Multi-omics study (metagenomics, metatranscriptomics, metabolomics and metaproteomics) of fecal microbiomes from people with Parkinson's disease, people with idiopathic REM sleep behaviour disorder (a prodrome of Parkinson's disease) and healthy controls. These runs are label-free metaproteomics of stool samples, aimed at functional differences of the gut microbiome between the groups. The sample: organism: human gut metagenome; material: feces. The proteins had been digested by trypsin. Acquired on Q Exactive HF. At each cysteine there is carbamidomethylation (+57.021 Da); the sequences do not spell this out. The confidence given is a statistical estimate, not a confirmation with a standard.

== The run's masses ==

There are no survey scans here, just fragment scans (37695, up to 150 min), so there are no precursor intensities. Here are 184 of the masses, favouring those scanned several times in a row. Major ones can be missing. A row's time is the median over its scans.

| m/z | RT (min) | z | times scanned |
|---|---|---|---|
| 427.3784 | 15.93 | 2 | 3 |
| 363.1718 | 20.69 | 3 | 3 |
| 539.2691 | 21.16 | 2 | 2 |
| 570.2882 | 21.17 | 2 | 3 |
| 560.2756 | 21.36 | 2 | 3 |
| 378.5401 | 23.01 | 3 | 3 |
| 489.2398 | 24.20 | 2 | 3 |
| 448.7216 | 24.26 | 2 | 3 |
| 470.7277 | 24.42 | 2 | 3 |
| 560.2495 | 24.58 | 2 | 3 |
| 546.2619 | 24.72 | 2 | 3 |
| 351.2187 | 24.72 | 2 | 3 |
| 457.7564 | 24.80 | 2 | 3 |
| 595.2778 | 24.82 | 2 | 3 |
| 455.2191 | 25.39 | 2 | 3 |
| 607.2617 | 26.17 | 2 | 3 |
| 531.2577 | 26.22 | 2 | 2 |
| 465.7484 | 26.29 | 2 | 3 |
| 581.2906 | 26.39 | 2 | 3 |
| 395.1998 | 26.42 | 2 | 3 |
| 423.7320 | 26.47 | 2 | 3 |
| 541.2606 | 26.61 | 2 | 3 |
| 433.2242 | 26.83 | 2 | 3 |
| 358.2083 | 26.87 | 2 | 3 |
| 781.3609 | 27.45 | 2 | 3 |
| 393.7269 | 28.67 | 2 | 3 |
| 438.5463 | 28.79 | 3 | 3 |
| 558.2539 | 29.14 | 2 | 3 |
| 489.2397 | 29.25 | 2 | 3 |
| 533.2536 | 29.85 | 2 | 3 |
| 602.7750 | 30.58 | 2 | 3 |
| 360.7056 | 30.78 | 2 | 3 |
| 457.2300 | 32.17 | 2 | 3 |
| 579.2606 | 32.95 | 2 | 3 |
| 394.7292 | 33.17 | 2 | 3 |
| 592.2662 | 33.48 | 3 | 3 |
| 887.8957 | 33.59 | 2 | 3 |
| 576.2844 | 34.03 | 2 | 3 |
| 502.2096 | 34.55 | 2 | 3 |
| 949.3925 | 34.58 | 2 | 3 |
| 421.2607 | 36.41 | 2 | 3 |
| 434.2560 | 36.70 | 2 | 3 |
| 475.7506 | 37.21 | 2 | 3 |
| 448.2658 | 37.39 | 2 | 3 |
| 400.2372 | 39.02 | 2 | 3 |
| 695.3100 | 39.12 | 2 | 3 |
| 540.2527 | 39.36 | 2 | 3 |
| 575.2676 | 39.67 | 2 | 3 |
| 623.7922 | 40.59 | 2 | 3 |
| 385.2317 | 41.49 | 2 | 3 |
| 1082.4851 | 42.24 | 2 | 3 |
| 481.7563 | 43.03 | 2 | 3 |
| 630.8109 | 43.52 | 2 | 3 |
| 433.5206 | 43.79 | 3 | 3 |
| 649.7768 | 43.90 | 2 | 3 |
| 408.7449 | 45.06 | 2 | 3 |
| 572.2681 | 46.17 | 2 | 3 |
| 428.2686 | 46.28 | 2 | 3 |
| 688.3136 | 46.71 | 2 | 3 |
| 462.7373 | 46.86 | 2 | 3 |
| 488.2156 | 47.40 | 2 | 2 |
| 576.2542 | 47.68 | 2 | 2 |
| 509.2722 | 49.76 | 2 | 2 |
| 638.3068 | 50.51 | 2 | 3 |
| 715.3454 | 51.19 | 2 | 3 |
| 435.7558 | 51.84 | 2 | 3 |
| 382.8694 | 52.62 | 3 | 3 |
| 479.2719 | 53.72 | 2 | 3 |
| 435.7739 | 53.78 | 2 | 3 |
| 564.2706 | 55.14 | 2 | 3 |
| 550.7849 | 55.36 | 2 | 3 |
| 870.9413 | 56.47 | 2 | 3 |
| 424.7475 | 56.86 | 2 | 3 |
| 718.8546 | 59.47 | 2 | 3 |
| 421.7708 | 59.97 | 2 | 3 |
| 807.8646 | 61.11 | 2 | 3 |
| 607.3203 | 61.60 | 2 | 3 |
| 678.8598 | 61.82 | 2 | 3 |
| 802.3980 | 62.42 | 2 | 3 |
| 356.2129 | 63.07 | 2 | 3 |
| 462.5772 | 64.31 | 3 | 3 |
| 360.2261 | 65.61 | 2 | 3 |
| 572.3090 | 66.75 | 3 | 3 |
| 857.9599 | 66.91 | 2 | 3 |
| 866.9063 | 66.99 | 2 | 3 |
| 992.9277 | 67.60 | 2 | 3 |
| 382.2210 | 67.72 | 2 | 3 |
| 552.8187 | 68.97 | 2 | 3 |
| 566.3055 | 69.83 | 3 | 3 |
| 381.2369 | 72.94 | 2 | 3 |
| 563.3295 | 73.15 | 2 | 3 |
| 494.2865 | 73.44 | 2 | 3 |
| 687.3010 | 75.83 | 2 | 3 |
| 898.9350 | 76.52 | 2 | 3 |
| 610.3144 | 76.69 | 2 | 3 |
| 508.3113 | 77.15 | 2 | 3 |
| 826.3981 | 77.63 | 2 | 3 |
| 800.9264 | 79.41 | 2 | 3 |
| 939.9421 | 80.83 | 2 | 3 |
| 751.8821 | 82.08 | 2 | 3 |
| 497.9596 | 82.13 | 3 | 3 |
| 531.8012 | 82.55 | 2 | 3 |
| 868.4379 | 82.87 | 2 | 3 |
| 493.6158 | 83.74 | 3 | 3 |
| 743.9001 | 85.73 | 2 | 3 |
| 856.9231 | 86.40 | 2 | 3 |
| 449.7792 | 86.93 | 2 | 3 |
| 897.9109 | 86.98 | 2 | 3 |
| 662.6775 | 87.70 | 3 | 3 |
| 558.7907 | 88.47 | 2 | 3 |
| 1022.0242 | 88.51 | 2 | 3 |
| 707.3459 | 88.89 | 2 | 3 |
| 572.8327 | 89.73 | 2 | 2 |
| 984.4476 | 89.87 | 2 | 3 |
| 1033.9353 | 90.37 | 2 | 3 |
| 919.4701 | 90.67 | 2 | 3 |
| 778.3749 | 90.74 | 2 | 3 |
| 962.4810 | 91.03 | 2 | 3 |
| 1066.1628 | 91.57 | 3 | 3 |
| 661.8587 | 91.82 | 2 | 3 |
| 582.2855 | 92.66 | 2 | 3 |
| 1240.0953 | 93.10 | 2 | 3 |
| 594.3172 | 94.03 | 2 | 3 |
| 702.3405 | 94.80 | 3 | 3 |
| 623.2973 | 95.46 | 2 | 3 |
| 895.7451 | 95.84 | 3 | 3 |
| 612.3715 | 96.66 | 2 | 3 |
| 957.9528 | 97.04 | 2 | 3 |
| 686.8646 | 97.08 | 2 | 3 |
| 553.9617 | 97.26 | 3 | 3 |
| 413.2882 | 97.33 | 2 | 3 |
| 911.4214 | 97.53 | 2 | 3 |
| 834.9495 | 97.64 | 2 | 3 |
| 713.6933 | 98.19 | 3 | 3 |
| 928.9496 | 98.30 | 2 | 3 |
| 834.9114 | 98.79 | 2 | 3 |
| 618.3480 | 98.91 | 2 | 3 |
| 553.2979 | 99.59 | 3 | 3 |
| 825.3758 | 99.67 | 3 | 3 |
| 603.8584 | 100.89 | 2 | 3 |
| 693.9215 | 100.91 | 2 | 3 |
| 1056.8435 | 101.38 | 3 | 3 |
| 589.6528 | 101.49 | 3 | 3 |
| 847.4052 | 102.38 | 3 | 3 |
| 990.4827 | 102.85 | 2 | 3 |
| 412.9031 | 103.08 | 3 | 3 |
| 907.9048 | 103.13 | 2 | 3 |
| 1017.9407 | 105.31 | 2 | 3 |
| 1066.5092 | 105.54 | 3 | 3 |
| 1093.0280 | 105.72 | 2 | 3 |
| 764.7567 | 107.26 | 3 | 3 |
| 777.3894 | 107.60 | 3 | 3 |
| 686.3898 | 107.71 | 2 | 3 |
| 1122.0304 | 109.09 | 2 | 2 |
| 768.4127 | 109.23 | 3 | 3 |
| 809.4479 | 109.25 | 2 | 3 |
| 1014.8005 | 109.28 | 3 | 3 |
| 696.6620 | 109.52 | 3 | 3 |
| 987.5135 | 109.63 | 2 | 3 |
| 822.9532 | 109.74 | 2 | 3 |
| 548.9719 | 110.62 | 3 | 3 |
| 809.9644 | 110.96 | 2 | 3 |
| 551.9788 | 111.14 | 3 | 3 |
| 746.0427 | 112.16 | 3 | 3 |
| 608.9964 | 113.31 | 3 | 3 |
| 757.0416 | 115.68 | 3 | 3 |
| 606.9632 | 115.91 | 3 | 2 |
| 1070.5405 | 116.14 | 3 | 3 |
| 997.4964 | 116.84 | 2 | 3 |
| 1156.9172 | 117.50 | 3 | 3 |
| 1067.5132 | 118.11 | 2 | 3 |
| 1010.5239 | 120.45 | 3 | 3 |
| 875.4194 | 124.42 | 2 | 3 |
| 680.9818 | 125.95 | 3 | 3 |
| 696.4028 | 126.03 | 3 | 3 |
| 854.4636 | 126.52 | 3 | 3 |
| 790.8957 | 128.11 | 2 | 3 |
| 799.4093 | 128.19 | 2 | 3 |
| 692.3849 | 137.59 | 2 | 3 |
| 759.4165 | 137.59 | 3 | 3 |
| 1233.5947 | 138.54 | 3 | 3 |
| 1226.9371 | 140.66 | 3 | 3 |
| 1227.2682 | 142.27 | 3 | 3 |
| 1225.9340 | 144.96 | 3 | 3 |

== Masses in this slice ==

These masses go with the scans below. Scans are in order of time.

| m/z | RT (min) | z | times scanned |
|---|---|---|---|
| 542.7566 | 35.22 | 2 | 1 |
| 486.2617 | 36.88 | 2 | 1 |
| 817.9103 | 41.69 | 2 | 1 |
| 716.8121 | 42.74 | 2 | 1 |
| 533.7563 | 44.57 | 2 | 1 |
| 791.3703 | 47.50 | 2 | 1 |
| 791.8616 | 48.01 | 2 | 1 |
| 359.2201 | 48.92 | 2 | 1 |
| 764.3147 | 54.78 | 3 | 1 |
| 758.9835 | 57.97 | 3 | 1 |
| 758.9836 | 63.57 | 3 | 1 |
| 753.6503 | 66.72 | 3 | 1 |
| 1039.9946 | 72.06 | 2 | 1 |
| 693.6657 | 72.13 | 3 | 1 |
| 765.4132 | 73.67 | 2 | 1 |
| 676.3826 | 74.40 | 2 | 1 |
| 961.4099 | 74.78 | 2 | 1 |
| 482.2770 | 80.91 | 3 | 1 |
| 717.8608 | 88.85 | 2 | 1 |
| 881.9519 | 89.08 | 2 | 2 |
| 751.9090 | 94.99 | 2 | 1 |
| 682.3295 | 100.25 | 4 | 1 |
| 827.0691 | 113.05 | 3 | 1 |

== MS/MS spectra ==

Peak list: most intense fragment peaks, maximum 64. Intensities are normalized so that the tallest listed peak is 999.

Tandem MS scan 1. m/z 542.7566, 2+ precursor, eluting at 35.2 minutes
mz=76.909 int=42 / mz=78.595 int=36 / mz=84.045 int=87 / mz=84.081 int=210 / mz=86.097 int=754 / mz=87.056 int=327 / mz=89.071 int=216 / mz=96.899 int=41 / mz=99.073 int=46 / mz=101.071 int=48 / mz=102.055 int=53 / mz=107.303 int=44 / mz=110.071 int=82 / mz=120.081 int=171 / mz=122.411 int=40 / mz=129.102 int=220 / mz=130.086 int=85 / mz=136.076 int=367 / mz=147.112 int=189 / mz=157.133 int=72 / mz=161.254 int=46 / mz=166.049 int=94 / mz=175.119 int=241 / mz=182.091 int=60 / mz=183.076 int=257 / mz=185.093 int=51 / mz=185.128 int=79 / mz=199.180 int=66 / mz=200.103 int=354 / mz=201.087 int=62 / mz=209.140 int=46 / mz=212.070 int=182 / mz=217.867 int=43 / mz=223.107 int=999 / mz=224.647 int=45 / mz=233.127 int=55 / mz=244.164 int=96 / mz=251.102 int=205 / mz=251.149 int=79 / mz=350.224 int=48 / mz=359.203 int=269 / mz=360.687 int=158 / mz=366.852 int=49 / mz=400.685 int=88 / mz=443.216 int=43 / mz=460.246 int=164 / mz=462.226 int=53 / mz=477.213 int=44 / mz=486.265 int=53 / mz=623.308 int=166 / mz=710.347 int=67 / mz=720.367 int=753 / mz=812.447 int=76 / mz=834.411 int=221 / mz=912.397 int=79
Putative peptide: SYNPYTPSR
Assignment confidence: confident
Lower-ranked matches: none in contention
Fragment annotation: 223.107 (a(2)) | 720.367 (y(6)) | 136.076 (imm Y) | 87.056 (imm N) | 359.203 (y(3)) | 175.119 (y(1)) | 834.411 (y(7)) | 251.102 (b(2)) | 623.308 (y(5)) | 460.246 (y(4)) | 360.687 (y(6)²⁺) | 185.093 (PS internal)

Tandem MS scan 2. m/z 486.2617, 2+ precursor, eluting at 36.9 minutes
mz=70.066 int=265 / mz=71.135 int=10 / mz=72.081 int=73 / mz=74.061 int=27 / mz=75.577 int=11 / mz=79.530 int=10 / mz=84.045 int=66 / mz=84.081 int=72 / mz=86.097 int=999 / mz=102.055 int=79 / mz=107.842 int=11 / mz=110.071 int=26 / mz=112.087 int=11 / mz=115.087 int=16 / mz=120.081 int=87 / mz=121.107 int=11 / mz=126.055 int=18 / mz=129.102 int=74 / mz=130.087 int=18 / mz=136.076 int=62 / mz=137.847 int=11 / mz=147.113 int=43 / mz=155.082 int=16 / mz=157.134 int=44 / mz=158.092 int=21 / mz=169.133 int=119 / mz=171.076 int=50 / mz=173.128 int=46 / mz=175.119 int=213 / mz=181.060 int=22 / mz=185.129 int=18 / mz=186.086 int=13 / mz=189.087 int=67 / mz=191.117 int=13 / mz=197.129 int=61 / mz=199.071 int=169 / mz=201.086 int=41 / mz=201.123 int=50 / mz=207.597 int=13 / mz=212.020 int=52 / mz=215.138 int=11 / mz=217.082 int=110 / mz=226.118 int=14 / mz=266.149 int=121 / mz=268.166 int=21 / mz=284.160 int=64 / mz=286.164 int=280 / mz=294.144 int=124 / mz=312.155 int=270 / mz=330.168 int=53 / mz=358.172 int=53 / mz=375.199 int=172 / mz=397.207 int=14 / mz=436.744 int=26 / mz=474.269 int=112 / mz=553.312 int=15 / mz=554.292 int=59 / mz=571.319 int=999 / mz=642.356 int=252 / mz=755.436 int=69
Putative peptide: ESLAPVAER
Assignment confidence: fairly confident
Lower-ranked matches: none in contention
Fragment annotation: 571.319 (y(5)) | 86.097 (imm L/I) | 286.164 (y(5)²⁺) | 312.155 (b(3)-H2O) | 70.066 (imm P) | 642.356 (y(6)) | 175.119 (y(1)) | 375.199 (y(3)) | 199.071 (b(2)-H2O) | 169.133 (PV-CO internal) | 474.269 (y(4)) | 217.082 (b(2)) | 102.055 (a(1)) | 72.081 (imm V) | 755.436 (y(7)) | 189.087 (a(2)) | 84.045 (imm E-H2O) | 197.129 (PV internal) | 554.292 (y(5)-NH3) | 358.172 (y(3)-NH3) | 330.168 (b(3)) | 201.123 (SL internal) | 173.128 (SL-CO internal) | 157.134 (LA-CO internal) | 201.086 (AE internal) | 268.166 (APV internal) | 158.092 (y(1)-NH3) | 185.129 (LA internal) | 553.312 (y(5)-H2O) | 397.207 (PVAE internal) | 112.087 (imm R-NH3)

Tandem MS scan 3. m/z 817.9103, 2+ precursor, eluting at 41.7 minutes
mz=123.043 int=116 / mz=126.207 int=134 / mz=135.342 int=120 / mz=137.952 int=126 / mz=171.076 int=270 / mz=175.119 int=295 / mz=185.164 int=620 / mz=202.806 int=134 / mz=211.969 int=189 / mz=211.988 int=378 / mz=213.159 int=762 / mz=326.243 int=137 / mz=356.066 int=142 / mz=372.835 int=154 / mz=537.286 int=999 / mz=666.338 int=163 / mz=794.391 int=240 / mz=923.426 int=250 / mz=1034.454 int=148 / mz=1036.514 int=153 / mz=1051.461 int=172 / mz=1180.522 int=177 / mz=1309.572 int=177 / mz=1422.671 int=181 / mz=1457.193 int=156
Putative peptide: VLLEQ[Deamidated]QEQEPQHR
Assignment confidence: leaning
Lower-ranked matches: VLLEQQ[Deamidated]EQEPQHR (doubtful)
Fragment annotation, assuming the first: 537.286 (y(4)) | 213.159 (b(2)) | 185.164 (a(2)) | 175.119 (y(1)) | 923.426 (y(7)) | 794.391 (y(6)) | 1422.671 (y(11)) | 1180.522 (y(9)) | 1309.572 (y(10)) | 666.338 (y(5)) | 1034.454 (y(8)-NH3) | 326.243 (b(3))

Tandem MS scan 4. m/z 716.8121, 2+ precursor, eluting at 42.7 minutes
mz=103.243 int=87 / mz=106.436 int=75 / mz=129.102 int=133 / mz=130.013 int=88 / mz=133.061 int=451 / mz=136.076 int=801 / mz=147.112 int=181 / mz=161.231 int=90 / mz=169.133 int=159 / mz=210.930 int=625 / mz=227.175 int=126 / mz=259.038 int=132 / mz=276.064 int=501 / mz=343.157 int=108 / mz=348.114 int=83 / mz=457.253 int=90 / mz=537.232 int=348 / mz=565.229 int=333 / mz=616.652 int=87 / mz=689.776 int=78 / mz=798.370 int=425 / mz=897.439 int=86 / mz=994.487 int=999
Putative peptide: DCYPVSGQTYSR
Assignment confidence: fairly confident
Lower-ranked matches: none in contention
Fragment annotation: 994.487 (y(9)) | 136.076 (imm Y) | 276.064 (b(2)) | 798.370 (y(7)) | 897.439 (y(8))

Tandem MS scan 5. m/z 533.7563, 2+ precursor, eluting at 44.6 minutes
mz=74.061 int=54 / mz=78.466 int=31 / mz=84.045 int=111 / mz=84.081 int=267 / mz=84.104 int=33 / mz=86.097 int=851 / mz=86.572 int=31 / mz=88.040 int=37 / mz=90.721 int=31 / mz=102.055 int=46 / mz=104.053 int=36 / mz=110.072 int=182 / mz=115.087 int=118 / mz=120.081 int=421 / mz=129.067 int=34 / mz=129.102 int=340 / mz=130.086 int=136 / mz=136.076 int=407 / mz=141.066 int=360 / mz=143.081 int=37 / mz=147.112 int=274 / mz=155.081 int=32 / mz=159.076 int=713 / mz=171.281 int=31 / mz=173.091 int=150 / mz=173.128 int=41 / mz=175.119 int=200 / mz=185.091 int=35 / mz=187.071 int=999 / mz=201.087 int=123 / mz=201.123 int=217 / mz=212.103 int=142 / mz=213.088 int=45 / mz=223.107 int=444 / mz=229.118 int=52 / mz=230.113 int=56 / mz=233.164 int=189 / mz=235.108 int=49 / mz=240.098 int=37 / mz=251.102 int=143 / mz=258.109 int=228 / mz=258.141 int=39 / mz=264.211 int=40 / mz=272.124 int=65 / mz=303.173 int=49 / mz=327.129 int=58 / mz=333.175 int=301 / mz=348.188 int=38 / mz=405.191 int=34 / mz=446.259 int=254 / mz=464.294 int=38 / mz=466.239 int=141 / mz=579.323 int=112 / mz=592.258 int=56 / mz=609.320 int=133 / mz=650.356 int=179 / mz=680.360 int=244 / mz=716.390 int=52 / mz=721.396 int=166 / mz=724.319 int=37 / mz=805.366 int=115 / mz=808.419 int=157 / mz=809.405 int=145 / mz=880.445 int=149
Putative peptide: ADAEAYLGEK
Assignment confidence: confident
Lower-ranked matches: none in contention
Fragment annotation: 187.071 (b(2)) | 86.097 (imm L/I) | 159.076 (a(2)) | 136.076 (imm Y) | 129.102 (y(1)-H2O) | 333.175 (y(3)) | 147.112 (y(1)) | 84.081 (imm K-NH3) | 446.259 (y(4)) | 680.360 (y(6)) | 258.109 (b(3)) | 173.091 (AE-CO internal) | 880.445 (y(8)) | 809.405 (y(7)) | 130.086 (y(1)-NH3) | 609.320 (y(5)) | 201.087 (AE internal) | 84.045 (imm E-H2O) | 272.124 (AEA internal) | 230.113 (a(3)) | 235.108 (AY internal) | 102.055 (imm E) | 258.141 (y(2)-H2O) | 240.098 (b(3)-H2O) | 88.040 (imm D)

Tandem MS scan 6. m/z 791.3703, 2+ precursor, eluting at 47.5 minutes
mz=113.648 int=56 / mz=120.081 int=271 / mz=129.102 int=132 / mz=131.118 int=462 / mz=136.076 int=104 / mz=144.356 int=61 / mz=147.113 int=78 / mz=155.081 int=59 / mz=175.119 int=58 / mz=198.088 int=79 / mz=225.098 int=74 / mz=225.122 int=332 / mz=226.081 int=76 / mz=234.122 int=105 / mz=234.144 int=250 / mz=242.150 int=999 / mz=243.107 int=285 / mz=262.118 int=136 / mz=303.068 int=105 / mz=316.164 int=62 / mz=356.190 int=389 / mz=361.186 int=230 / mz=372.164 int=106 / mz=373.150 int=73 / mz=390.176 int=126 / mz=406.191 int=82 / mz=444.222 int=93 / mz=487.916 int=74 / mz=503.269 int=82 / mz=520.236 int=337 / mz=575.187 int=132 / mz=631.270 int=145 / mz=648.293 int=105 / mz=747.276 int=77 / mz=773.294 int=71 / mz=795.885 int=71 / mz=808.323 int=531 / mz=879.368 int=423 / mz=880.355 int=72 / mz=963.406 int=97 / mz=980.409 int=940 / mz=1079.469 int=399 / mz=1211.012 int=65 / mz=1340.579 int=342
Putative peptide: IQNFVTACQNGDSK
Assignment confidence: confident
Lower-ranked matches: none in contention
Fragment annotation: 242.150 (b(2)) | 980.409 (y(9)) | 808.323 (y(7)) | 879.368 (y(8)) | 1079.469 (y(10)) | 356.190 (b(3)) | 1340.579 (y(12)) | 520.236 (y(5)) | 225.122 (b(2)-NH3) | 243.107 (QN internal) | 120.081 (imm F) | 234.144 (y(2)) | 361.186 (NFV internal) | 631.270 (y(6)-NH3) | 262.118 (NF internal) | 129.102 (y(1)-H2O) | 390.176 (QNF internal) | 234.122 (NF-CO internal) | 648.293 (y(6)) | 406.191 (y(4)) | 147.113 (y(1))

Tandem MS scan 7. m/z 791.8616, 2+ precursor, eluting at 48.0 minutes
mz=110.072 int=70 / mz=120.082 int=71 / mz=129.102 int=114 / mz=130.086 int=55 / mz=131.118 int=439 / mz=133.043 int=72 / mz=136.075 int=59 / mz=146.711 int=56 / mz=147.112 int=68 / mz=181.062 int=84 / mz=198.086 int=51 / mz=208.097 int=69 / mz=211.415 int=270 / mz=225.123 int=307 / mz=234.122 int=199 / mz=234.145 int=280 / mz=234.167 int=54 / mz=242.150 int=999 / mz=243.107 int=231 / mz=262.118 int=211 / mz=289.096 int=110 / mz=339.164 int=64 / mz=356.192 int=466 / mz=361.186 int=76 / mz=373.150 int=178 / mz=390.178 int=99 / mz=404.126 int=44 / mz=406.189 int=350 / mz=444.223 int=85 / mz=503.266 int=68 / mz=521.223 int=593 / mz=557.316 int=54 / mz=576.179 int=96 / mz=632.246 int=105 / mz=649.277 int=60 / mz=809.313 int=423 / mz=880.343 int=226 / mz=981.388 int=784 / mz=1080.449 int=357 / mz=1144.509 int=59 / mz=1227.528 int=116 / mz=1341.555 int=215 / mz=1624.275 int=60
Relative to scan 6, this peptide measures about 0.98 Da heavier. Recurring here: that scan's b(2), b(3), y(1), y(2) and y(4). Shifted by that mass: that scan's y(5) to 521.223, y(6) to 649.277, y(7) to 809.313, y(8) to 880.343, y(9) to 981.388.
Putative peptide: IQNFVTACQN[Deamidated]GDSK
Assignment confidence: confident
Lower-ranked matches: none in contention
Fragment annotation: 242.150 (b(2)) | 981.388 (y(9)) | 521.223 (y(5)) | 356.192 (b(3)) | 809.313 (y(7)) | 1080.449 (y(10)) | 406.189 (y(4)) | 225.123 (b(2)-NH3) | 234.145 (y(2)) | 243.107 (QN internal) | 880.343 (y(8)) | 1341.555 (y(12)) | 262.118 (NF internal) | 234.122 (NF-CO internal) | 1227.528 (y(11)) | 129.102 (y(1)-H2O) | 289.096 (CQ internal) | 632.246 (y(6)-NH3) | 390.178 (QNF internal) | 361.186 (NFV internal) | 133.043 (imm C(cam)) | 120.082 (imm F) | 147.112 (y(1)) | 503.266 (b(4)) | 339.164 (b(3)-NH3) | 649.277 (y(6)) | 130.086 (y(1)-NH3) | 404.126 (CQN[Deamidated] internal)

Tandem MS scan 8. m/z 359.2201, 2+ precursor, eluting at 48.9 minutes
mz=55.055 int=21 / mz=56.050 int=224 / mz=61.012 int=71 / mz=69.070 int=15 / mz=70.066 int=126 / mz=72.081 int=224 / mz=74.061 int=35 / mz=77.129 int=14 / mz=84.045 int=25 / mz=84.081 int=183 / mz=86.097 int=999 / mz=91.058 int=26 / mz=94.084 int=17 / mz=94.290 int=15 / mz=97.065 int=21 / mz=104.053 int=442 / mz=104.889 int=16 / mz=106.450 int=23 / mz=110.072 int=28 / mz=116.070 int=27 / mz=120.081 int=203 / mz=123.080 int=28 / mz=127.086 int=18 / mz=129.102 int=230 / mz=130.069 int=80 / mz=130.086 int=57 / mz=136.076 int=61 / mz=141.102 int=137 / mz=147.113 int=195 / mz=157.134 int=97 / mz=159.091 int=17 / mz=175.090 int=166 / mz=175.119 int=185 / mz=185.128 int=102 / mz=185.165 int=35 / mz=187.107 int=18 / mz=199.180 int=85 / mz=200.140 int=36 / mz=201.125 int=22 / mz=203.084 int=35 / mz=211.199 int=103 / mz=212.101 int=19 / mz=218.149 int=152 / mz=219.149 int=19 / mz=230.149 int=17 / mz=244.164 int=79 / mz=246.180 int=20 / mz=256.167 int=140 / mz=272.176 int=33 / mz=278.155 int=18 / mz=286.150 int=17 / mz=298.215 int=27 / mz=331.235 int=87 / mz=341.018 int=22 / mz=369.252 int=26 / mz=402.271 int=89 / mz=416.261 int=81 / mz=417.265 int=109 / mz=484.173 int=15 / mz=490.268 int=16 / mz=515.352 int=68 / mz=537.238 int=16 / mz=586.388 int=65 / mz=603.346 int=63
Putative peptide: MAIALAK
Assignment confidence: confident
Lower-ranked matches: none in contention
Fragment annotation: 86.097 (imm L/I) | 104.053 (imm M) | 129.102 (y(1)-H2O) | 147.113 (y(1)) | 84.081 (imm K-NH3) | 175.090 (a(2)) | 218.149 (y(2)) | 256.167 (AIA internal) | 185.128 (AI internal) | 157.134 (AI-CO internal) | 402.271 (y(4)) | 331.235 (y(3)) | 515.352 (y(5)) | 586.388 (y(6)) | 130.086 (y(1)-NH3) | 200.140 (y(2)-H2O) | 203.084 (b(2)) | 369.252 (AIAL internal) | 201.125 (y(2)-NH3)

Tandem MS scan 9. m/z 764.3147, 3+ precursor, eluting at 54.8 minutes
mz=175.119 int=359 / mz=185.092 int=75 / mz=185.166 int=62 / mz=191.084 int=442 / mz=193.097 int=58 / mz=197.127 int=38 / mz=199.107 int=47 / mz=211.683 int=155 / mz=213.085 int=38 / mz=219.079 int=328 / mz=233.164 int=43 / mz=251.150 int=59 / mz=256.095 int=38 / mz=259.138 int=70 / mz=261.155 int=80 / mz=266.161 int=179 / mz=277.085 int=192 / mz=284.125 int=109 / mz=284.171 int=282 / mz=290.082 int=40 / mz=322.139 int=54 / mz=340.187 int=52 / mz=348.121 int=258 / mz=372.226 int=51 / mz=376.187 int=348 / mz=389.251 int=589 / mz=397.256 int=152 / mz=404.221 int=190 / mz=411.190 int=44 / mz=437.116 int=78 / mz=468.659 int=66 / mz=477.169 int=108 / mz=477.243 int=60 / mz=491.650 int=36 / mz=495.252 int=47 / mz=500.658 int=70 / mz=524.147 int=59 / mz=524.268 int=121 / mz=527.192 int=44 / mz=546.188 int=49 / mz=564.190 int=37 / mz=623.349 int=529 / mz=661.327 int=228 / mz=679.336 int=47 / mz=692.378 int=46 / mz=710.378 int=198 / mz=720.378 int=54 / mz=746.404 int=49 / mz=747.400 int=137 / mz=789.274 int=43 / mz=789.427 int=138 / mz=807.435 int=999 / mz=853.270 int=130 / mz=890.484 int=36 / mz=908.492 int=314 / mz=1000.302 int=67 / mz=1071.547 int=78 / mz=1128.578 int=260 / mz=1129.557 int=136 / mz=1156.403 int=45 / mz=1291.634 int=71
Putative peptide: M[Oxidation]AEESCEM[Oxidation]YGYTPSPELHK
Assignment confidence: confident
Lower-ranked matches: none in contention
Fragment annotation: 807.435 (y(7)) | 623.349 (y(5)) | 191.084 (a(2)) | 219.079 (b(2)) | 908.492 (y(8)) | 284.171 (y(2)) | 1128.578 (y(10)) | 348.121 (b(3)) | 661.327 (PSPELH internal) | 710.378 (y(6)) | 277.085 (EM[Oxidation] internal) | 404.221 (y(7)²⁺) | 266.161 (y(2)-H2O) | 397.256 (y(3)) | 789.427 (y(7)-H2O) | 853.270 (b(7)) | 524.268 (PSPEL internal) | 284.125 (b(3)-CH4SO) | 477.169 (b(4)) | 437.116 (CEM[Oxidation] internal) | 1071.547 (y(9)) | 185.092 (PS internal) | 1291.634 (y(11)) | 1000.302 (b(8)) | 477.243 (PELH internal) | 251.150 (LH internal) | 524.147 (SCEM[Oxidation] internal) | 322.139 (GYT internal) | 340.187 (PEL internal) | 546.188 (b(5)-H2O) | 199.107 (TP internal) | 692.378 (y(6)-H2O) | 411.190 (PSPE internal) | 789.274 (b(7)-CH4SO) | 290.082 (CE internal) | 564.190 (b(5)) | 890.484 (y(8)-H2O)

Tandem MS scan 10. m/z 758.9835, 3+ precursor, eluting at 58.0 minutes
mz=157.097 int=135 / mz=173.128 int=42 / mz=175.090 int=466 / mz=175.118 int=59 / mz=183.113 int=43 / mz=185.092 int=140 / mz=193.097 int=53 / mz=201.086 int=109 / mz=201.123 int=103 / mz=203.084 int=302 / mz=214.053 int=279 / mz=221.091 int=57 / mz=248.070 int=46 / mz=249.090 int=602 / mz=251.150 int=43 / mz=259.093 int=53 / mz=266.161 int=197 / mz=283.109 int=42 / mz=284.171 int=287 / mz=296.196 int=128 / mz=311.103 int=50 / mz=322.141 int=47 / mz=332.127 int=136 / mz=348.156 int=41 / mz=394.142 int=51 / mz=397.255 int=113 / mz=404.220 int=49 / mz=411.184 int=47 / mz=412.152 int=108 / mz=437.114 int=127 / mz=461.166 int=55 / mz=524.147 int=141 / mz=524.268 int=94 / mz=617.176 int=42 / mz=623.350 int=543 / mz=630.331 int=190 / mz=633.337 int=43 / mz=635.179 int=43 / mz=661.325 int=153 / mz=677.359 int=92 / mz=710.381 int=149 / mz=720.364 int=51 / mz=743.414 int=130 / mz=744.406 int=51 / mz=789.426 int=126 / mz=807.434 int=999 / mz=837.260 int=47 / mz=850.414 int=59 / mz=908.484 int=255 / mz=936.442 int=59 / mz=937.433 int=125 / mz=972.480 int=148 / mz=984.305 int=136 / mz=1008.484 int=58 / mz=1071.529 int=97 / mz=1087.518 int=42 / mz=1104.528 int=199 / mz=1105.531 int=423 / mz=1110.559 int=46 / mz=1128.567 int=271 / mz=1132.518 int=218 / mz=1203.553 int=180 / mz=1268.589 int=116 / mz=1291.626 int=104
Against scan 9, this peptide measures about 15.99 Da lighter. Recurring here: that scan's y(3), y(5), y(6), y(7), y(7)²⁺, y(8), y(10) and y(11). Moved by the same mass: scan 9's b(2) to 203.084, b(3) to 332.127, b(4) to 461.166, b(8) to 984.305.
Putative peptide: MAEESCEM[Oxidation]YGYTPSPELHK
Assignment confidence: confident
Lower-ranked matches: none in contention
Fragment annotation: 807.434 (y(7)) | 623.350 (y(5)) | 175.090 (a(2)) | 203.084 (b(2)) | 284.171 (y(2)) | 1128.567 (y(10)) | 908.484 (y(8)) | 266.161 (y(2)-H2O) | 661.325 (PSPELH internal) | 710.381 (y(6)) | 524.147 (SCEM[Oxidation] internal) | 185.092 (PS internal) | 984.305 (b(8)) | 332.127 (b(3)) | 157.097 (PS-CO internal) | 437.114 (CEM[Oxidation] internal) | 789.426 (y(7)-H2O) | 397.255 (y(3)) | 201.086 (AE internal) | 1291.626 (y(11)) | 524.268 (PSPEL internal) | 221.091 (YG internal) | 461.166 (b(4)) | 259.093 (EE internal) | 193.097 (YG-CO internal) | 311.103 (M[Oxidation]Y internal) | 404.220 (y(7)²⁺) | 322.141 (GYT internal) | 411.184 (PSPE internal) | 1110.559 (y(10)-H2O) | 248.070 (SC internal) | 251.150 (LH internal) | 283.109 (M[Oxidation]Y-CO internal)

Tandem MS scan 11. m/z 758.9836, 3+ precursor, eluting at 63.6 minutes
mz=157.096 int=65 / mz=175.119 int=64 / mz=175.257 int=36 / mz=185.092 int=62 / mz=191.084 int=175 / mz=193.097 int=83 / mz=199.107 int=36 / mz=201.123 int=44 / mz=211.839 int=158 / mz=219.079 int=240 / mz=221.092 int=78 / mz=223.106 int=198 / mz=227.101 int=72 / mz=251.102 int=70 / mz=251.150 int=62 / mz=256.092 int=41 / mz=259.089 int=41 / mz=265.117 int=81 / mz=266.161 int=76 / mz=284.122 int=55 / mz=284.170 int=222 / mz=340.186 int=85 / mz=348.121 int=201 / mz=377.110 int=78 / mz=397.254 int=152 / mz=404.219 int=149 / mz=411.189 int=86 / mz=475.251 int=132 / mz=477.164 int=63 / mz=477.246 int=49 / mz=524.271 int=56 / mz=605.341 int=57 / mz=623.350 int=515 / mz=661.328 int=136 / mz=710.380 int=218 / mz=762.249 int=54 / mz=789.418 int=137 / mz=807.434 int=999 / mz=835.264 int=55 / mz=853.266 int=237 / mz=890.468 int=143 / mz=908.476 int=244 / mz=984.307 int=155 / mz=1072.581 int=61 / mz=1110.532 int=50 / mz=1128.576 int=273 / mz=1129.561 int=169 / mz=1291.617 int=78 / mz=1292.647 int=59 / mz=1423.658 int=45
The same precursor as scan 10, but 6 min later. A modification may sit on another residue here, which would move the fragments between the two sites. The peaks in common include scan 10's y(3), y(5), y(6), y(7), y(7)²⁺, y(8), y(10) and y(11).
Putative peptide: M[Oxidation]AEESCEMYGYTPSPELHK
Assignment confidence: confident
Lower-ranked matches: none in contention
Fragment annotation: 807.434 (y(7)) | 623.350 (y(5)) | 1128.576 (y(10)) | 908.476 (y(8)) | 219.079 (b(2)) | 853.266 (b(7)) | 284.170 (y(2)) | 710.380 (y(6)) | 348.121 (b(3)) | 191.084 (a(2)) | 984.307 (b(8)) | 397.254 (y(3)) | 404.219 (y(7)²⁺) | 890.468 (y(8)-H2O) | 789.418 (y(7)-H2O) | 661.328 (PSPELH internal) | 411.189 (PSPE internal) | 340.186 (PEL internal) | 193.097 (YG-CO internal) | 265.117 (YT internal) | 221.092 (YG internal) | 377.110 (ESC internal) | 1291.617 (y(11)) | 266.161 (y(2)-H2O) | 227.101 (PE internal) | 157.096 (PS-CO internal) | 477.164 (b(4)) | 251.150 (LH internal) | 185.092 (PS internal) | 605.341 (y(5)-H2O) | 524.271 (PSPEL internal) | 835.264 (b(7)-H2O) | 284.122 (b(3)-CH4SO) | 477.246 (PELH internal) | 259.089 (EE internal) | 199.107 (TP internal)

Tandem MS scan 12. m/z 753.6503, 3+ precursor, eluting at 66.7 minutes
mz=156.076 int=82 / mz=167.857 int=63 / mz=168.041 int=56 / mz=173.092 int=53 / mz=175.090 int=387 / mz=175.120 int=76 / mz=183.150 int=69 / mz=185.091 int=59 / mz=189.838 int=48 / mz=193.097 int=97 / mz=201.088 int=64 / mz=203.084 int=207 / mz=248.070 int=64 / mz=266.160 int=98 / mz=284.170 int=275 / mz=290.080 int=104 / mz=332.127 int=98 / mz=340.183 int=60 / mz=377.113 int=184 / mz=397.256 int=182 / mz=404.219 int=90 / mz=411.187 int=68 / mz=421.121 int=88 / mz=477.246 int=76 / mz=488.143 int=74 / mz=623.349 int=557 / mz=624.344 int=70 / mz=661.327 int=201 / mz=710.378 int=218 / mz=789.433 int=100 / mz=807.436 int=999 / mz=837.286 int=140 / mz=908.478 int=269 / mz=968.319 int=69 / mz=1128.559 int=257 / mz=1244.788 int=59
Compared with scan 10, the neutral mass is about 16.00 Da lighter. Shared peaks include scan 10's y(2), y(3), y(5), y(6), y(7), y(7)²⁺, y(8) and y(10). Moved by the same mass: that scan's b(8) to 968.319.
Putative peptide: MAEESCEMYGYTPSPELHK
Assignment confidence: confident
Lower-ranked matches: none in contention
Fragment annotation: 807.436 (y(7)) | 623.349 (y(5)) | 175.090 (a(2)) | 284.170 (y(2)) | 908.478 (y(8)) | 1128.559 (y(10)) | 710.378 (y(6)) | 203.084 (b(2)) | 661.327 (PSPELH internal) | 377.113 (ESC internal) | 397.256 (y(3)) | 837.286 (b(7)) | 290.080 (CE internal) | 789.433 (y(7)-H2O) | 266.160 (y(2)-H2O) | 332.127 (b(3)) | 404.219 (y(7)²⁺) | 421.121 (CEM internal) | 477.246 (PELH internal) | 968.319 (b(8)) | 411.187 (PSPE internal) | 248.070 (SC internal) | 201.088 (AE internal) | 340.183 (PEL internal) | 185.091 (PS internal) | 173.092 (AE-CO internal)

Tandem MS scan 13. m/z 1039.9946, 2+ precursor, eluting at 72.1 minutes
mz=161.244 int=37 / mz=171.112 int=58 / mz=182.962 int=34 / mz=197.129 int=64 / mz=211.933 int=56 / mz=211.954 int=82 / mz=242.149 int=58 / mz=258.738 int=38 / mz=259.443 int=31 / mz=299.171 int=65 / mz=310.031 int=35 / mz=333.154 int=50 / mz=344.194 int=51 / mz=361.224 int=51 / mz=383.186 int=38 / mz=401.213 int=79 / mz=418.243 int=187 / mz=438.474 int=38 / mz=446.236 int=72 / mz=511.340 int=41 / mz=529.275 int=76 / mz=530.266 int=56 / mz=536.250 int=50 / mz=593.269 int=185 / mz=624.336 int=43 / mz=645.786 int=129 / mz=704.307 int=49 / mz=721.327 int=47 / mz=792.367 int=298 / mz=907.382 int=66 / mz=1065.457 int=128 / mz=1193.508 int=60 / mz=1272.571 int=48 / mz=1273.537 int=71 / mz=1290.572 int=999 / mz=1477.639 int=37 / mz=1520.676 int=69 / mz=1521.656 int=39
Putative peptide: IGAFGLTEPGAGTDAQGCQTK
Assignment confidence: confident
Lower-ranked matches: none in contention
Fragment annotation: 1290.572 (y(13)) | 792.367 (y(7)) | 418.243 (a(5)) | 593.269 (y(5)) | 645.786 (y(13)²⁺) | 1065.457 (y(10)) | 446.236 (b(5)) | 1273.537 (y(13)-NH3) | 1520.676 (y(15)) | 907.382 (y(8)) | 1193.508 (y(12)) | 171.112 (b(2)) | 242.149 (b(3)) | 536.250 (y(4)) | 333.154 (GAFG internal) | 704.307 (y(6)-NH3) | 1272.571 (y(13)-H2O) | 721.327 (y(6))

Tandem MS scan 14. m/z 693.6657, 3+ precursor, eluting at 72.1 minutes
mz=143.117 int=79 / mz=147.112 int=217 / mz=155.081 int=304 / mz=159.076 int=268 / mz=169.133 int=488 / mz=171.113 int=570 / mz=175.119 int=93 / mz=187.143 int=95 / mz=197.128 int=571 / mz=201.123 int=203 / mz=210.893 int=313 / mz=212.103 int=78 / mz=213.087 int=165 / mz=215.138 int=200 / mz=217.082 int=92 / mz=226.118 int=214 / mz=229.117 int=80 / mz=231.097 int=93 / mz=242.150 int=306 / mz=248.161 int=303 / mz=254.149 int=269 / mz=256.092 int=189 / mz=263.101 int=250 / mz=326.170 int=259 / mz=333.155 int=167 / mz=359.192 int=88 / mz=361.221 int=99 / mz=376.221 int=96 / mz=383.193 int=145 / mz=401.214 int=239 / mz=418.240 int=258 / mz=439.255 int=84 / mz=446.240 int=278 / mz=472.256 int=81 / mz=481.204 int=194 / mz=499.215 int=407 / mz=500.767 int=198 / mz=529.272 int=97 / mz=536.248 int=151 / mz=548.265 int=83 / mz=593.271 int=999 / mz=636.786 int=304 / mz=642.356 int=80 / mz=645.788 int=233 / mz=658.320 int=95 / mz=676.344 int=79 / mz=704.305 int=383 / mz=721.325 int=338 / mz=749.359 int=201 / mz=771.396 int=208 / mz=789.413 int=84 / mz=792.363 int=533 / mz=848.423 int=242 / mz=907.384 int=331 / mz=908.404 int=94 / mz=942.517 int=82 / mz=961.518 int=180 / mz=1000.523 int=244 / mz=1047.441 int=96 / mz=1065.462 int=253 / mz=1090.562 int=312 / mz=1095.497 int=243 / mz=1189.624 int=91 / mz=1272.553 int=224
The same neutral mass as scan 13, in a different charge state and at about the same time. Shared peaks include that scan's b(5), y(4), y(5), y(6), y(7), y(8), y(10) and y(13)²⁺.
Putative peptide: IGAFGLTEPGAGTDAQGCQTK
Assignment confidence: confident
Lower-ranked matches: none in contention
Fragment annotation: 593.271 (y(5)) | 197.128 (LT-H2O internal) | 171.113 (b(2)) | 792.363 (y(7)) | 499.215 (PGAGTD internal) | 704.305 (y(6)-NH3) | 721.325 (y(6)) | 907.384 (y(8)) | 242.150 (b(3)) | 155.081 (PG internal) | 636.786 (y(13)-H2O²⁺) | 248.161 (y(2)) | 446.240 (b(5)) | 159.076 (GT internal) | 1065.462 (y(10)) | 645.788 (y(13)²⁺) | 1272.553 (y(13)-H2O) | 147.112 (y(1)) | 226.118 (PGA internal) | 771.396 (b(8)-H2O) | 215.138 (LT internal) | 333.155 (GAFG internal) | 213.087 (TE-H2O internal) | 536.248 (y(4)) | 1047.441 (y(10)-H2O) | 376.221 (y(3)) | 187.143 (LT-CO internal) | 231.097 (TE internal) | 217.082 (TD internal) | 359.192 (y(3)-NH3) | 789.413 (b(8)) | 642.356 (b(7)-H2O) | 143.117 (a(2))

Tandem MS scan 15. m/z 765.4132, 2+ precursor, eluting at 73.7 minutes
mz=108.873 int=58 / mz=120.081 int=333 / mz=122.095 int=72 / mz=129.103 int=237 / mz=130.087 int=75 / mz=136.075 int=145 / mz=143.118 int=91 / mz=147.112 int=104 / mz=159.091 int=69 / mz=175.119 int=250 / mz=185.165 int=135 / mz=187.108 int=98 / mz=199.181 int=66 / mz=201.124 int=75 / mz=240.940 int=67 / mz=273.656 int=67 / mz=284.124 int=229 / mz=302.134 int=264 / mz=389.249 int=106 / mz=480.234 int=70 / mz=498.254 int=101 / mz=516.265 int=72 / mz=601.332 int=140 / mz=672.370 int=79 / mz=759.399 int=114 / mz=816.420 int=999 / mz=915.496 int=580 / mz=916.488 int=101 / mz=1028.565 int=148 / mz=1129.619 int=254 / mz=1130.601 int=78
Putative peptide: VSDVTLVGSAPDITR
Assignment confidence: confident
Lower-ranked matches: none in contention
Fragment annotation: 816.420 (y(8)) | 915.496 (y(9)) | 302.134 (b(3)) | 1129.619 (y(11)) | 175.119 (y(1)) | 284.124 (b(3)-H2O) | 1028.565 (y(10)) | 601.332 (y(5)) | 759.399 (y(7)) | 389.249 (y(3)) | 187.108 (b(2)) | 672.370 (y(6)) | 201.124 (VT internal)

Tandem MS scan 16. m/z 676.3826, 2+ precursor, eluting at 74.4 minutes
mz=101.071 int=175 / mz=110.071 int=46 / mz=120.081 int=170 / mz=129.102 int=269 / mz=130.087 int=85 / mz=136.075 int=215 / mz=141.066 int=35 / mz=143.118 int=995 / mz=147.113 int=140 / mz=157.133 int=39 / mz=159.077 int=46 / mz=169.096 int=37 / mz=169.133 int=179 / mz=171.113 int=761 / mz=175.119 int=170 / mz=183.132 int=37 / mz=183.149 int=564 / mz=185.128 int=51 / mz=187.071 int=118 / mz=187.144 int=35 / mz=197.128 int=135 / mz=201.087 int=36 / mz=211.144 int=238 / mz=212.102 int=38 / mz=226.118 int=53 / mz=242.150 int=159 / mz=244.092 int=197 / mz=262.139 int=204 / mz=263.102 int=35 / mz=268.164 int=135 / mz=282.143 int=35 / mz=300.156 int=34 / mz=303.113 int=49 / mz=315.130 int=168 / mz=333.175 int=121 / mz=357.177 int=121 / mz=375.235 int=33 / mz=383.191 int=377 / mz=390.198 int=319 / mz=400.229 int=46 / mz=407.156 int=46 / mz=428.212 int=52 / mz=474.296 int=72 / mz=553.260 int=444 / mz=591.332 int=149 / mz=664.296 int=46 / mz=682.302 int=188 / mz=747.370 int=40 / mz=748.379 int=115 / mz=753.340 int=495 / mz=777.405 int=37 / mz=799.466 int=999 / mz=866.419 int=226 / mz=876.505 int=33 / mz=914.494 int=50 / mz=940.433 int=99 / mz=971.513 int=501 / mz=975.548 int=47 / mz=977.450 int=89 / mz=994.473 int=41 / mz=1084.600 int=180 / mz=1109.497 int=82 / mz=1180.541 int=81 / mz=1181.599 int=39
Putative peptide: VAPLGDPVEVTVR
Assignment confidence: confident
Lower-ranked matches: none in contention
Fragment annotation: 799.466 (y(7)) | 143.118 (a(2)) | 171.113 (b(2)) | 971.513 (y(9)) | 383.191 (PLGD internal) | 1084.600 (y(10)) | 175.119 (y(1)) | 591.332 (y(11)²⁺) | 268.164 (b(3)) | 914.494 (y(8)) | 375.235 (y(3))

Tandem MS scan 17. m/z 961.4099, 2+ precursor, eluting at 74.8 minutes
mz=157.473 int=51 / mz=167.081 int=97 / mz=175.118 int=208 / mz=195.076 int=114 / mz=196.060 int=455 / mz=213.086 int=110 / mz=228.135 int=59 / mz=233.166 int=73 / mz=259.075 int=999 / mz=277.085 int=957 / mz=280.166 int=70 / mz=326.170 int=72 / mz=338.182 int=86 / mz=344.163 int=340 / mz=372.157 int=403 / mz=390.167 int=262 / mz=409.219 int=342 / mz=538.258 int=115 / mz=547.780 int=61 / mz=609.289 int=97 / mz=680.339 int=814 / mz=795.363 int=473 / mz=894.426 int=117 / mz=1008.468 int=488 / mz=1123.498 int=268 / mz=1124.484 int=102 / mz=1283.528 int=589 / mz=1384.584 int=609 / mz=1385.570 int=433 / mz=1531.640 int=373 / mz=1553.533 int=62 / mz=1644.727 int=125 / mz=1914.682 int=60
Putative peptide: EM[Oxidation]IFTCDNVDAAEAYR picked at isotope +1
Assignment confidence: confident
Lower-ranked matches: none in contention
Fragment annotation: 259.075 (b(2)-H2O) | 277.085 (b(2)) | 680.339 (y(6)) | 1384.584 (y(12)) | 1283.528 (y(11)) | 1008.468 (y(9)) | 795.363 (y(7)) | 372.157 (b(3)-H2O) | 1531.640 (y(13)) | 409.219 (y(3)) | 1123.498 (y(10)) | 390.167 (b(3)) | 175.118 (y(1)) | 1644.727 (y(14)) | 894.426 (y(8)) | 538.258 (y(4)) | 213.086 (b(2)-CH4SO) | 609.289 (y(5)) | 338.182 (y(2)) | 326.170 (b(3)-CH4SO)

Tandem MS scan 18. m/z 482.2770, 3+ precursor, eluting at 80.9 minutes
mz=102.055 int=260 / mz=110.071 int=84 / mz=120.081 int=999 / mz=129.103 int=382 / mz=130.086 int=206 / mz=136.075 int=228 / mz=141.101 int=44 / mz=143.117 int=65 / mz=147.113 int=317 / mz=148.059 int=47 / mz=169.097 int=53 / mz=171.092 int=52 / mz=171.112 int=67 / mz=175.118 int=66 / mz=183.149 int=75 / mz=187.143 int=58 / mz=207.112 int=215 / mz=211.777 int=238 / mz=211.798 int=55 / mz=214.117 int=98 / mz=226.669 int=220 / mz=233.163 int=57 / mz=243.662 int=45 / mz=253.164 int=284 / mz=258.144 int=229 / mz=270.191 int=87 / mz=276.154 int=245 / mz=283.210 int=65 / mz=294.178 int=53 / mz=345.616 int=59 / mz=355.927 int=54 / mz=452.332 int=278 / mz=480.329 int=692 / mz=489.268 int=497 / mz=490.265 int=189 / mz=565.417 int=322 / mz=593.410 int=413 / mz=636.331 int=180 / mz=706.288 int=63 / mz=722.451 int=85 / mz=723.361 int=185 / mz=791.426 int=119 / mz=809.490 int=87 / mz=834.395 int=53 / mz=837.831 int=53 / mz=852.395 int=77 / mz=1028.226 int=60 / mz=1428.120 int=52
Putative peptide: LRPLIESFGGVEK
Assignment confidence: confident
Lower-ranked matches: none in contention
Fragment annotation: 120.081 (imm F) | 480.329 (b(4)) | 489.268 (y(5)) | 593.410 (b(5)) | 129.103 (y(1)-H2O) | 565.417 (a(5)) | 147.113 (y(1)) | 253.164 (b(2)-NH3) | 452.332 (a(4)) | 102.055 (imm E) | 276.154 (y(2)) | 258.144 (y(2)-H2O) | 130.086 (y(1)-NH3) | 723.361 (y(7)) | 636.331 (y(6)) | 214.117 (GGV internal) | 270.191 (b(2)) | 809.490 (b(7)) | 722.451 (b(6)) | 852.395 (y(8)) | 175.118 (b(3)-H2O²⁺) | 834.395 (y(8)-H2O)

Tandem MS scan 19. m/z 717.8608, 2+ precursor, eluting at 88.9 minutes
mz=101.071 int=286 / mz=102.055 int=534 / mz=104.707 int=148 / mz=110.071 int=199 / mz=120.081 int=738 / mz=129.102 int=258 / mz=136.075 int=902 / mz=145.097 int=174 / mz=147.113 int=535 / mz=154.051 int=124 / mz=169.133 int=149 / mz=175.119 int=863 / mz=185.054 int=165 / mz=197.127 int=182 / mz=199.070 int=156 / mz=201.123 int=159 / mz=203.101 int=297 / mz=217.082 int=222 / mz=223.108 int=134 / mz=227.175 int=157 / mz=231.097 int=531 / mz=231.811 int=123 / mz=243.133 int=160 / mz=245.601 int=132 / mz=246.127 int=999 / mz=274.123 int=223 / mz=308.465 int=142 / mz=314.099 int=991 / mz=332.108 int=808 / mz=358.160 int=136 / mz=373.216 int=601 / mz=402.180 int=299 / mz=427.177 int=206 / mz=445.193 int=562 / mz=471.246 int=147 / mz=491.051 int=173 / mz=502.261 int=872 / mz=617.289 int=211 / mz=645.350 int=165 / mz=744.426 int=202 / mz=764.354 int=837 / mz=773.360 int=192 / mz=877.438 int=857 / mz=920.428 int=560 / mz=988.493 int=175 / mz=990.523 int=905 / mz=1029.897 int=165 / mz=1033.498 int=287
Putative peptide: DSEILIFDEPTR
Assignment confidence: confident
Lower-ranked matches: none in contention
Fragment annotation: 314.099 (b(3)-H2O) | 990.523 (y(8)) | 502.261 (y(4)) | 175.119 (y(1)) | 877.438 (y(7)) | 764.354 (y(6)) | 332.108 (b(3)) | 120.081 (imm F) | 373.216 (y(3)) | 445.193 (b(4)) | 102.055 (imm E) | 217.082 (SE internal) | 617.289 (y(5)) | 427.177 (b(4)-H2O) | 185.054 (b(2)-H2O) | 243.133 (EI internal) | 227.175 (IL internal) | 199.070 (SE-H2O internal)

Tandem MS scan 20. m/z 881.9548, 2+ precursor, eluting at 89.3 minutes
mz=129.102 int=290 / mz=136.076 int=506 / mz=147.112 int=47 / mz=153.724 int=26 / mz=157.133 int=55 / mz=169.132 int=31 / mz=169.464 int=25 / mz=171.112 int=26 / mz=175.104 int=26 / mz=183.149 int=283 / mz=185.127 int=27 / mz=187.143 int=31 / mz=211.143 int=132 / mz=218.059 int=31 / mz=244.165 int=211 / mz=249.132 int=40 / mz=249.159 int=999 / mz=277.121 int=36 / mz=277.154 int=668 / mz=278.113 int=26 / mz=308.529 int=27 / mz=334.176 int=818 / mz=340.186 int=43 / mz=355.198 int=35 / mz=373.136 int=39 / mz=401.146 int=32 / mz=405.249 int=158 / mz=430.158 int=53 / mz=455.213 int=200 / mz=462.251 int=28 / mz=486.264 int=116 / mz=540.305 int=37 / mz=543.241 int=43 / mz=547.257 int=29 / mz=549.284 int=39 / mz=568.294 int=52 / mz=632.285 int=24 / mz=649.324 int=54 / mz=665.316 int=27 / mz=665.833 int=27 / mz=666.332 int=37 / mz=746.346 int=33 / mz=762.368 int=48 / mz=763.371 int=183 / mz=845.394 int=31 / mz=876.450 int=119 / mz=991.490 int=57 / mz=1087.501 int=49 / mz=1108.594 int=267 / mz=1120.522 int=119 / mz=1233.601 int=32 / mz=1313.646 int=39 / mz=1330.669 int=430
Putative peptide: YIGVPLEDINYNQPK
Assignment confidence: confident
Lower-ranked matches: none in contention
Fragment annotation: 249.159 (a(2)) | 334.176 (b(3)) | 277.154 (b(2)) | 136.076 (imm Y) | 1330.669 (y(11)) | 129.102 (y(1)-H2O) | 183.149 (PL-CO internal) | 244.165 (y(2)) | 455.213 (PLED internal) | 763.371 (y(6)) | 211.143 (PL internal) | 1120.522 (y(9)) | 876.450 (y(7)) | 486.264 (y(4)) | 991.490 (y(8)) | 649.324 (y(5)) | 568.294 (PLEDI internal) | 147.112 (y(1)) | 340.186 (PLE internal) | 1313.646 (y(11)-NH3) | 666.332 (y(11)²⁺+i) | 355.198 (y(3)-NH3) | 746.346 (y(6)-NH3) | 1233.601 (y(10)) | 665.833 (y(11)²⁺) | 278.113 (NY internal) | 171.112 (IG internal)

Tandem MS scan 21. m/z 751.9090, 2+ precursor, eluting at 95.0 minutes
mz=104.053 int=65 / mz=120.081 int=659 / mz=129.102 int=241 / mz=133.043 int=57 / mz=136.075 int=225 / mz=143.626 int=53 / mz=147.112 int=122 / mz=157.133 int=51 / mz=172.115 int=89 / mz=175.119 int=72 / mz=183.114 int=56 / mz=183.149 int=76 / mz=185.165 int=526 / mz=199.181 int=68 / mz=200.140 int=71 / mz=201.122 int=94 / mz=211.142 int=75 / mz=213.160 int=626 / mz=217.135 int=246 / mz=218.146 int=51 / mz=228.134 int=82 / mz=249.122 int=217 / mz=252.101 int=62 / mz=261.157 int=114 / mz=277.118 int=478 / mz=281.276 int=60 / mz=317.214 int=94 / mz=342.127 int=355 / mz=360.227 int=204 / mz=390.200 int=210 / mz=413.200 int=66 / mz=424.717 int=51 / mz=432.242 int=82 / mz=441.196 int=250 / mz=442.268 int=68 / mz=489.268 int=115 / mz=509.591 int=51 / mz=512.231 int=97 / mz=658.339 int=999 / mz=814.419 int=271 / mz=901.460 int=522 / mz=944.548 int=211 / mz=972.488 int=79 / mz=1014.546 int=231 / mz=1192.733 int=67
Putative peptide: VLFEISGVPEDVAK
Assignment confidence: confident
Lower-ranked matches: none in contention
Fragment annotation: 658.339 (y(6)) | 120.081 (imm F) | 213.160 (b(2)) | 185.165 (a(2)) | 901.460 (y(9)) | 277.118 (FE internal) | 342.127 (PED internal) | 814.419 (y(8)) | 441.196 (VPED internal) | 129.102 (y(1)-H2O) | 1014.546 (y(10)) | 249.122 (FE-CO internal) | 390.200 (LFE internal) | 360.227 (b(3)) | 147.112 (y(1)) | 489.268 (b(4)) | 261.157 (LF internal) | 512.231 (PEDVA internal) | 317.214 (y(3)) | 201.122 (y(2)-NH3) | 432.242 (y(4)) | 200.140 (y(2)-H2O) | 218.146 (y(2))

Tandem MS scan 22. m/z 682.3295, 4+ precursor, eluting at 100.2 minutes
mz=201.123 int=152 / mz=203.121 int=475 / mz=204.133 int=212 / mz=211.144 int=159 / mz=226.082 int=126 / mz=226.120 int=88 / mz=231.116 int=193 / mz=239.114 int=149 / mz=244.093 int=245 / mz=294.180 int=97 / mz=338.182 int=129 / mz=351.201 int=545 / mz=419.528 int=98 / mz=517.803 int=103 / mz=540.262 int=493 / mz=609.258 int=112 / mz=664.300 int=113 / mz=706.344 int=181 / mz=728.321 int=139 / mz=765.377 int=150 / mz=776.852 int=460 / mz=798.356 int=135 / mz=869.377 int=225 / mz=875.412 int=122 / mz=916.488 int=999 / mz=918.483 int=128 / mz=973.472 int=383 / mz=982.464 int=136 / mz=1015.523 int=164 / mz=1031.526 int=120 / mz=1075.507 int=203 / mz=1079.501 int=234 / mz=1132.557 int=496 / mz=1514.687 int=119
Putative peptide: SSSLYTVHTPVPAGHDYFDEGLFGK picked at isotope +2
Assignment confidence: fairly confident
Lower-ranked matches: none in contention
Fragment annotation: 351.201 (y(3)) | 776.852 (y(14)²⁺) | 244.093 (b(3)-H2O) | 204.133 (y(2)) | 1075.507 (y(9)) | 765.377 (y(7)) | 728.321 (y(13)²⁺) | 338.182 (TVH internal) | 875.412 (b(8)) | 664.300 (y(11)²⁺) | 294.180 (PVP internal) | 226.120 (PAG internal)

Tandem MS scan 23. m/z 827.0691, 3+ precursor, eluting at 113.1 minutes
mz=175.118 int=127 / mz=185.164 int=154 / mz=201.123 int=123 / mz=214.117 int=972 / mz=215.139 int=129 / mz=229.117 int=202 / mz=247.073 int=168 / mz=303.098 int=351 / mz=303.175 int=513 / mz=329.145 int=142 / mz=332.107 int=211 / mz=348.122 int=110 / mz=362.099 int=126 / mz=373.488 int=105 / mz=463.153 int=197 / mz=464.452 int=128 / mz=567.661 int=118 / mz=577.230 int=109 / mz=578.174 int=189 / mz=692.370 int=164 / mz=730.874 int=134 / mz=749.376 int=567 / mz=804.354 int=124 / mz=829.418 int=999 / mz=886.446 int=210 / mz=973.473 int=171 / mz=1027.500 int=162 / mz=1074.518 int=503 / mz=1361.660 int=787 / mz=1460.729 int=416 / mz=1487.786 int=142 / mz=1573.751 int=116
Putative peptide: GGVLDMDTDIVSSITSHGPGYLDK picked at isotope +2
Assignment confidence: fairly confident
Lower-ranked matches: none in contention
Fragment annotation: 214.117 (b(3)) | 1361.660 (y(13)) | 749.376 (y(7)) | 1074.518 (y(10)) | 1460.729 (y(14)) | 332.107 (DTD internal) | 886.446 (y(8)) | 229.117 (LD internal) | 973.473 (y(9)) | 247.073 (DM internal) | 692.370 (y(6)) | 730.874 (y(14)²⁺) | 215.139 (IT internal) | 362.099 (DMD internal) | 201.123 (SI internal) | 1573.751 (b(16)-H2O) | 348.122 (MDT internal)

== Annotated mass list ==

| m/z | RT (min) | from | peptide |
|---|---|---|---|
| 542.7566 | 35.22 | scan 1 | SYNPYTPSR |
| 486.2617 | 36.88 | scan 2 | ESLAPVAER |
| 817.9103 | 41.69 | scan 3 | VLLEQ[Deamidated]QEQEPQHR (site uncertain) |
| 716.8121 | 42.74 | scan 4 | DCYPVSGQTYSR |
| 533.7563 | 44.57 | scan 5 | ADAEAYLGEK |
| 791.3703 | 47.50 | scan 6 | IQNFVTACQNGDSK |
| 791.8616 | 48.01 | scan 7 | IQNFVTACQN[Deamidated]GDSK |
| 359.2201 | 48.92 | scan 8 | MAIALAK |
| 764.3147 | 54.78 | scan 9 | M[Oxidation]AEESCEM[Oxidation]YGYTPSPELHK |
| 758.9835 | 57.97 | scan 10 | MAEESCEM[Oxidation]YGYTPSPELHK |
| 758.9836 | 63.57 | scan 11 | M[Oxidation]AEESCEMYGYTPSPELHK |
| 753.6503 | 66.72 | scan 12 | MAEESCEMYGYTPSPELHK |
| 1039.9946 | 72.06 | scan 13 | IGAFGLTEPGAGTDAQGCQTK |
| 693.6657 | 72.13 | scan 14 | IGAFGLTEPGAGTDAQGCQTK |
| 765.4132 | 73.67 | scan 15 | VSDVTLVGSAPDITR |
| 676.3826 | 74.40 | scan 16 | VAPLGDPVEVTVR |
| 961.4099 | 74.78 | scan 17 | EM[Oxidation]IFTCDNVDAAEAYR picked at isotope +1 |
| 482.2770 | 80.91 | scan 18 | LRPLIESFGGVEK |
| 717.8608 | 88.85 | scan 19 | DSEILIFDEPTR |
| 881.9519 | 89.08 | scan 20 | YIGVPLEDINYNQPK |
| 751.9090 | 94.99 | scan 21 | VLFEISGVPEDVAK |
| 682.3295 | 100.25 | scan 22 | SSSLYTVHTPVPAGHDYFDEGLFGK picked at isotope +2 |
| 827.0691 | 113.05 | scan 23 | GGVLDMDTDIVSSITSHGPGYLDK picked at isotope +2 |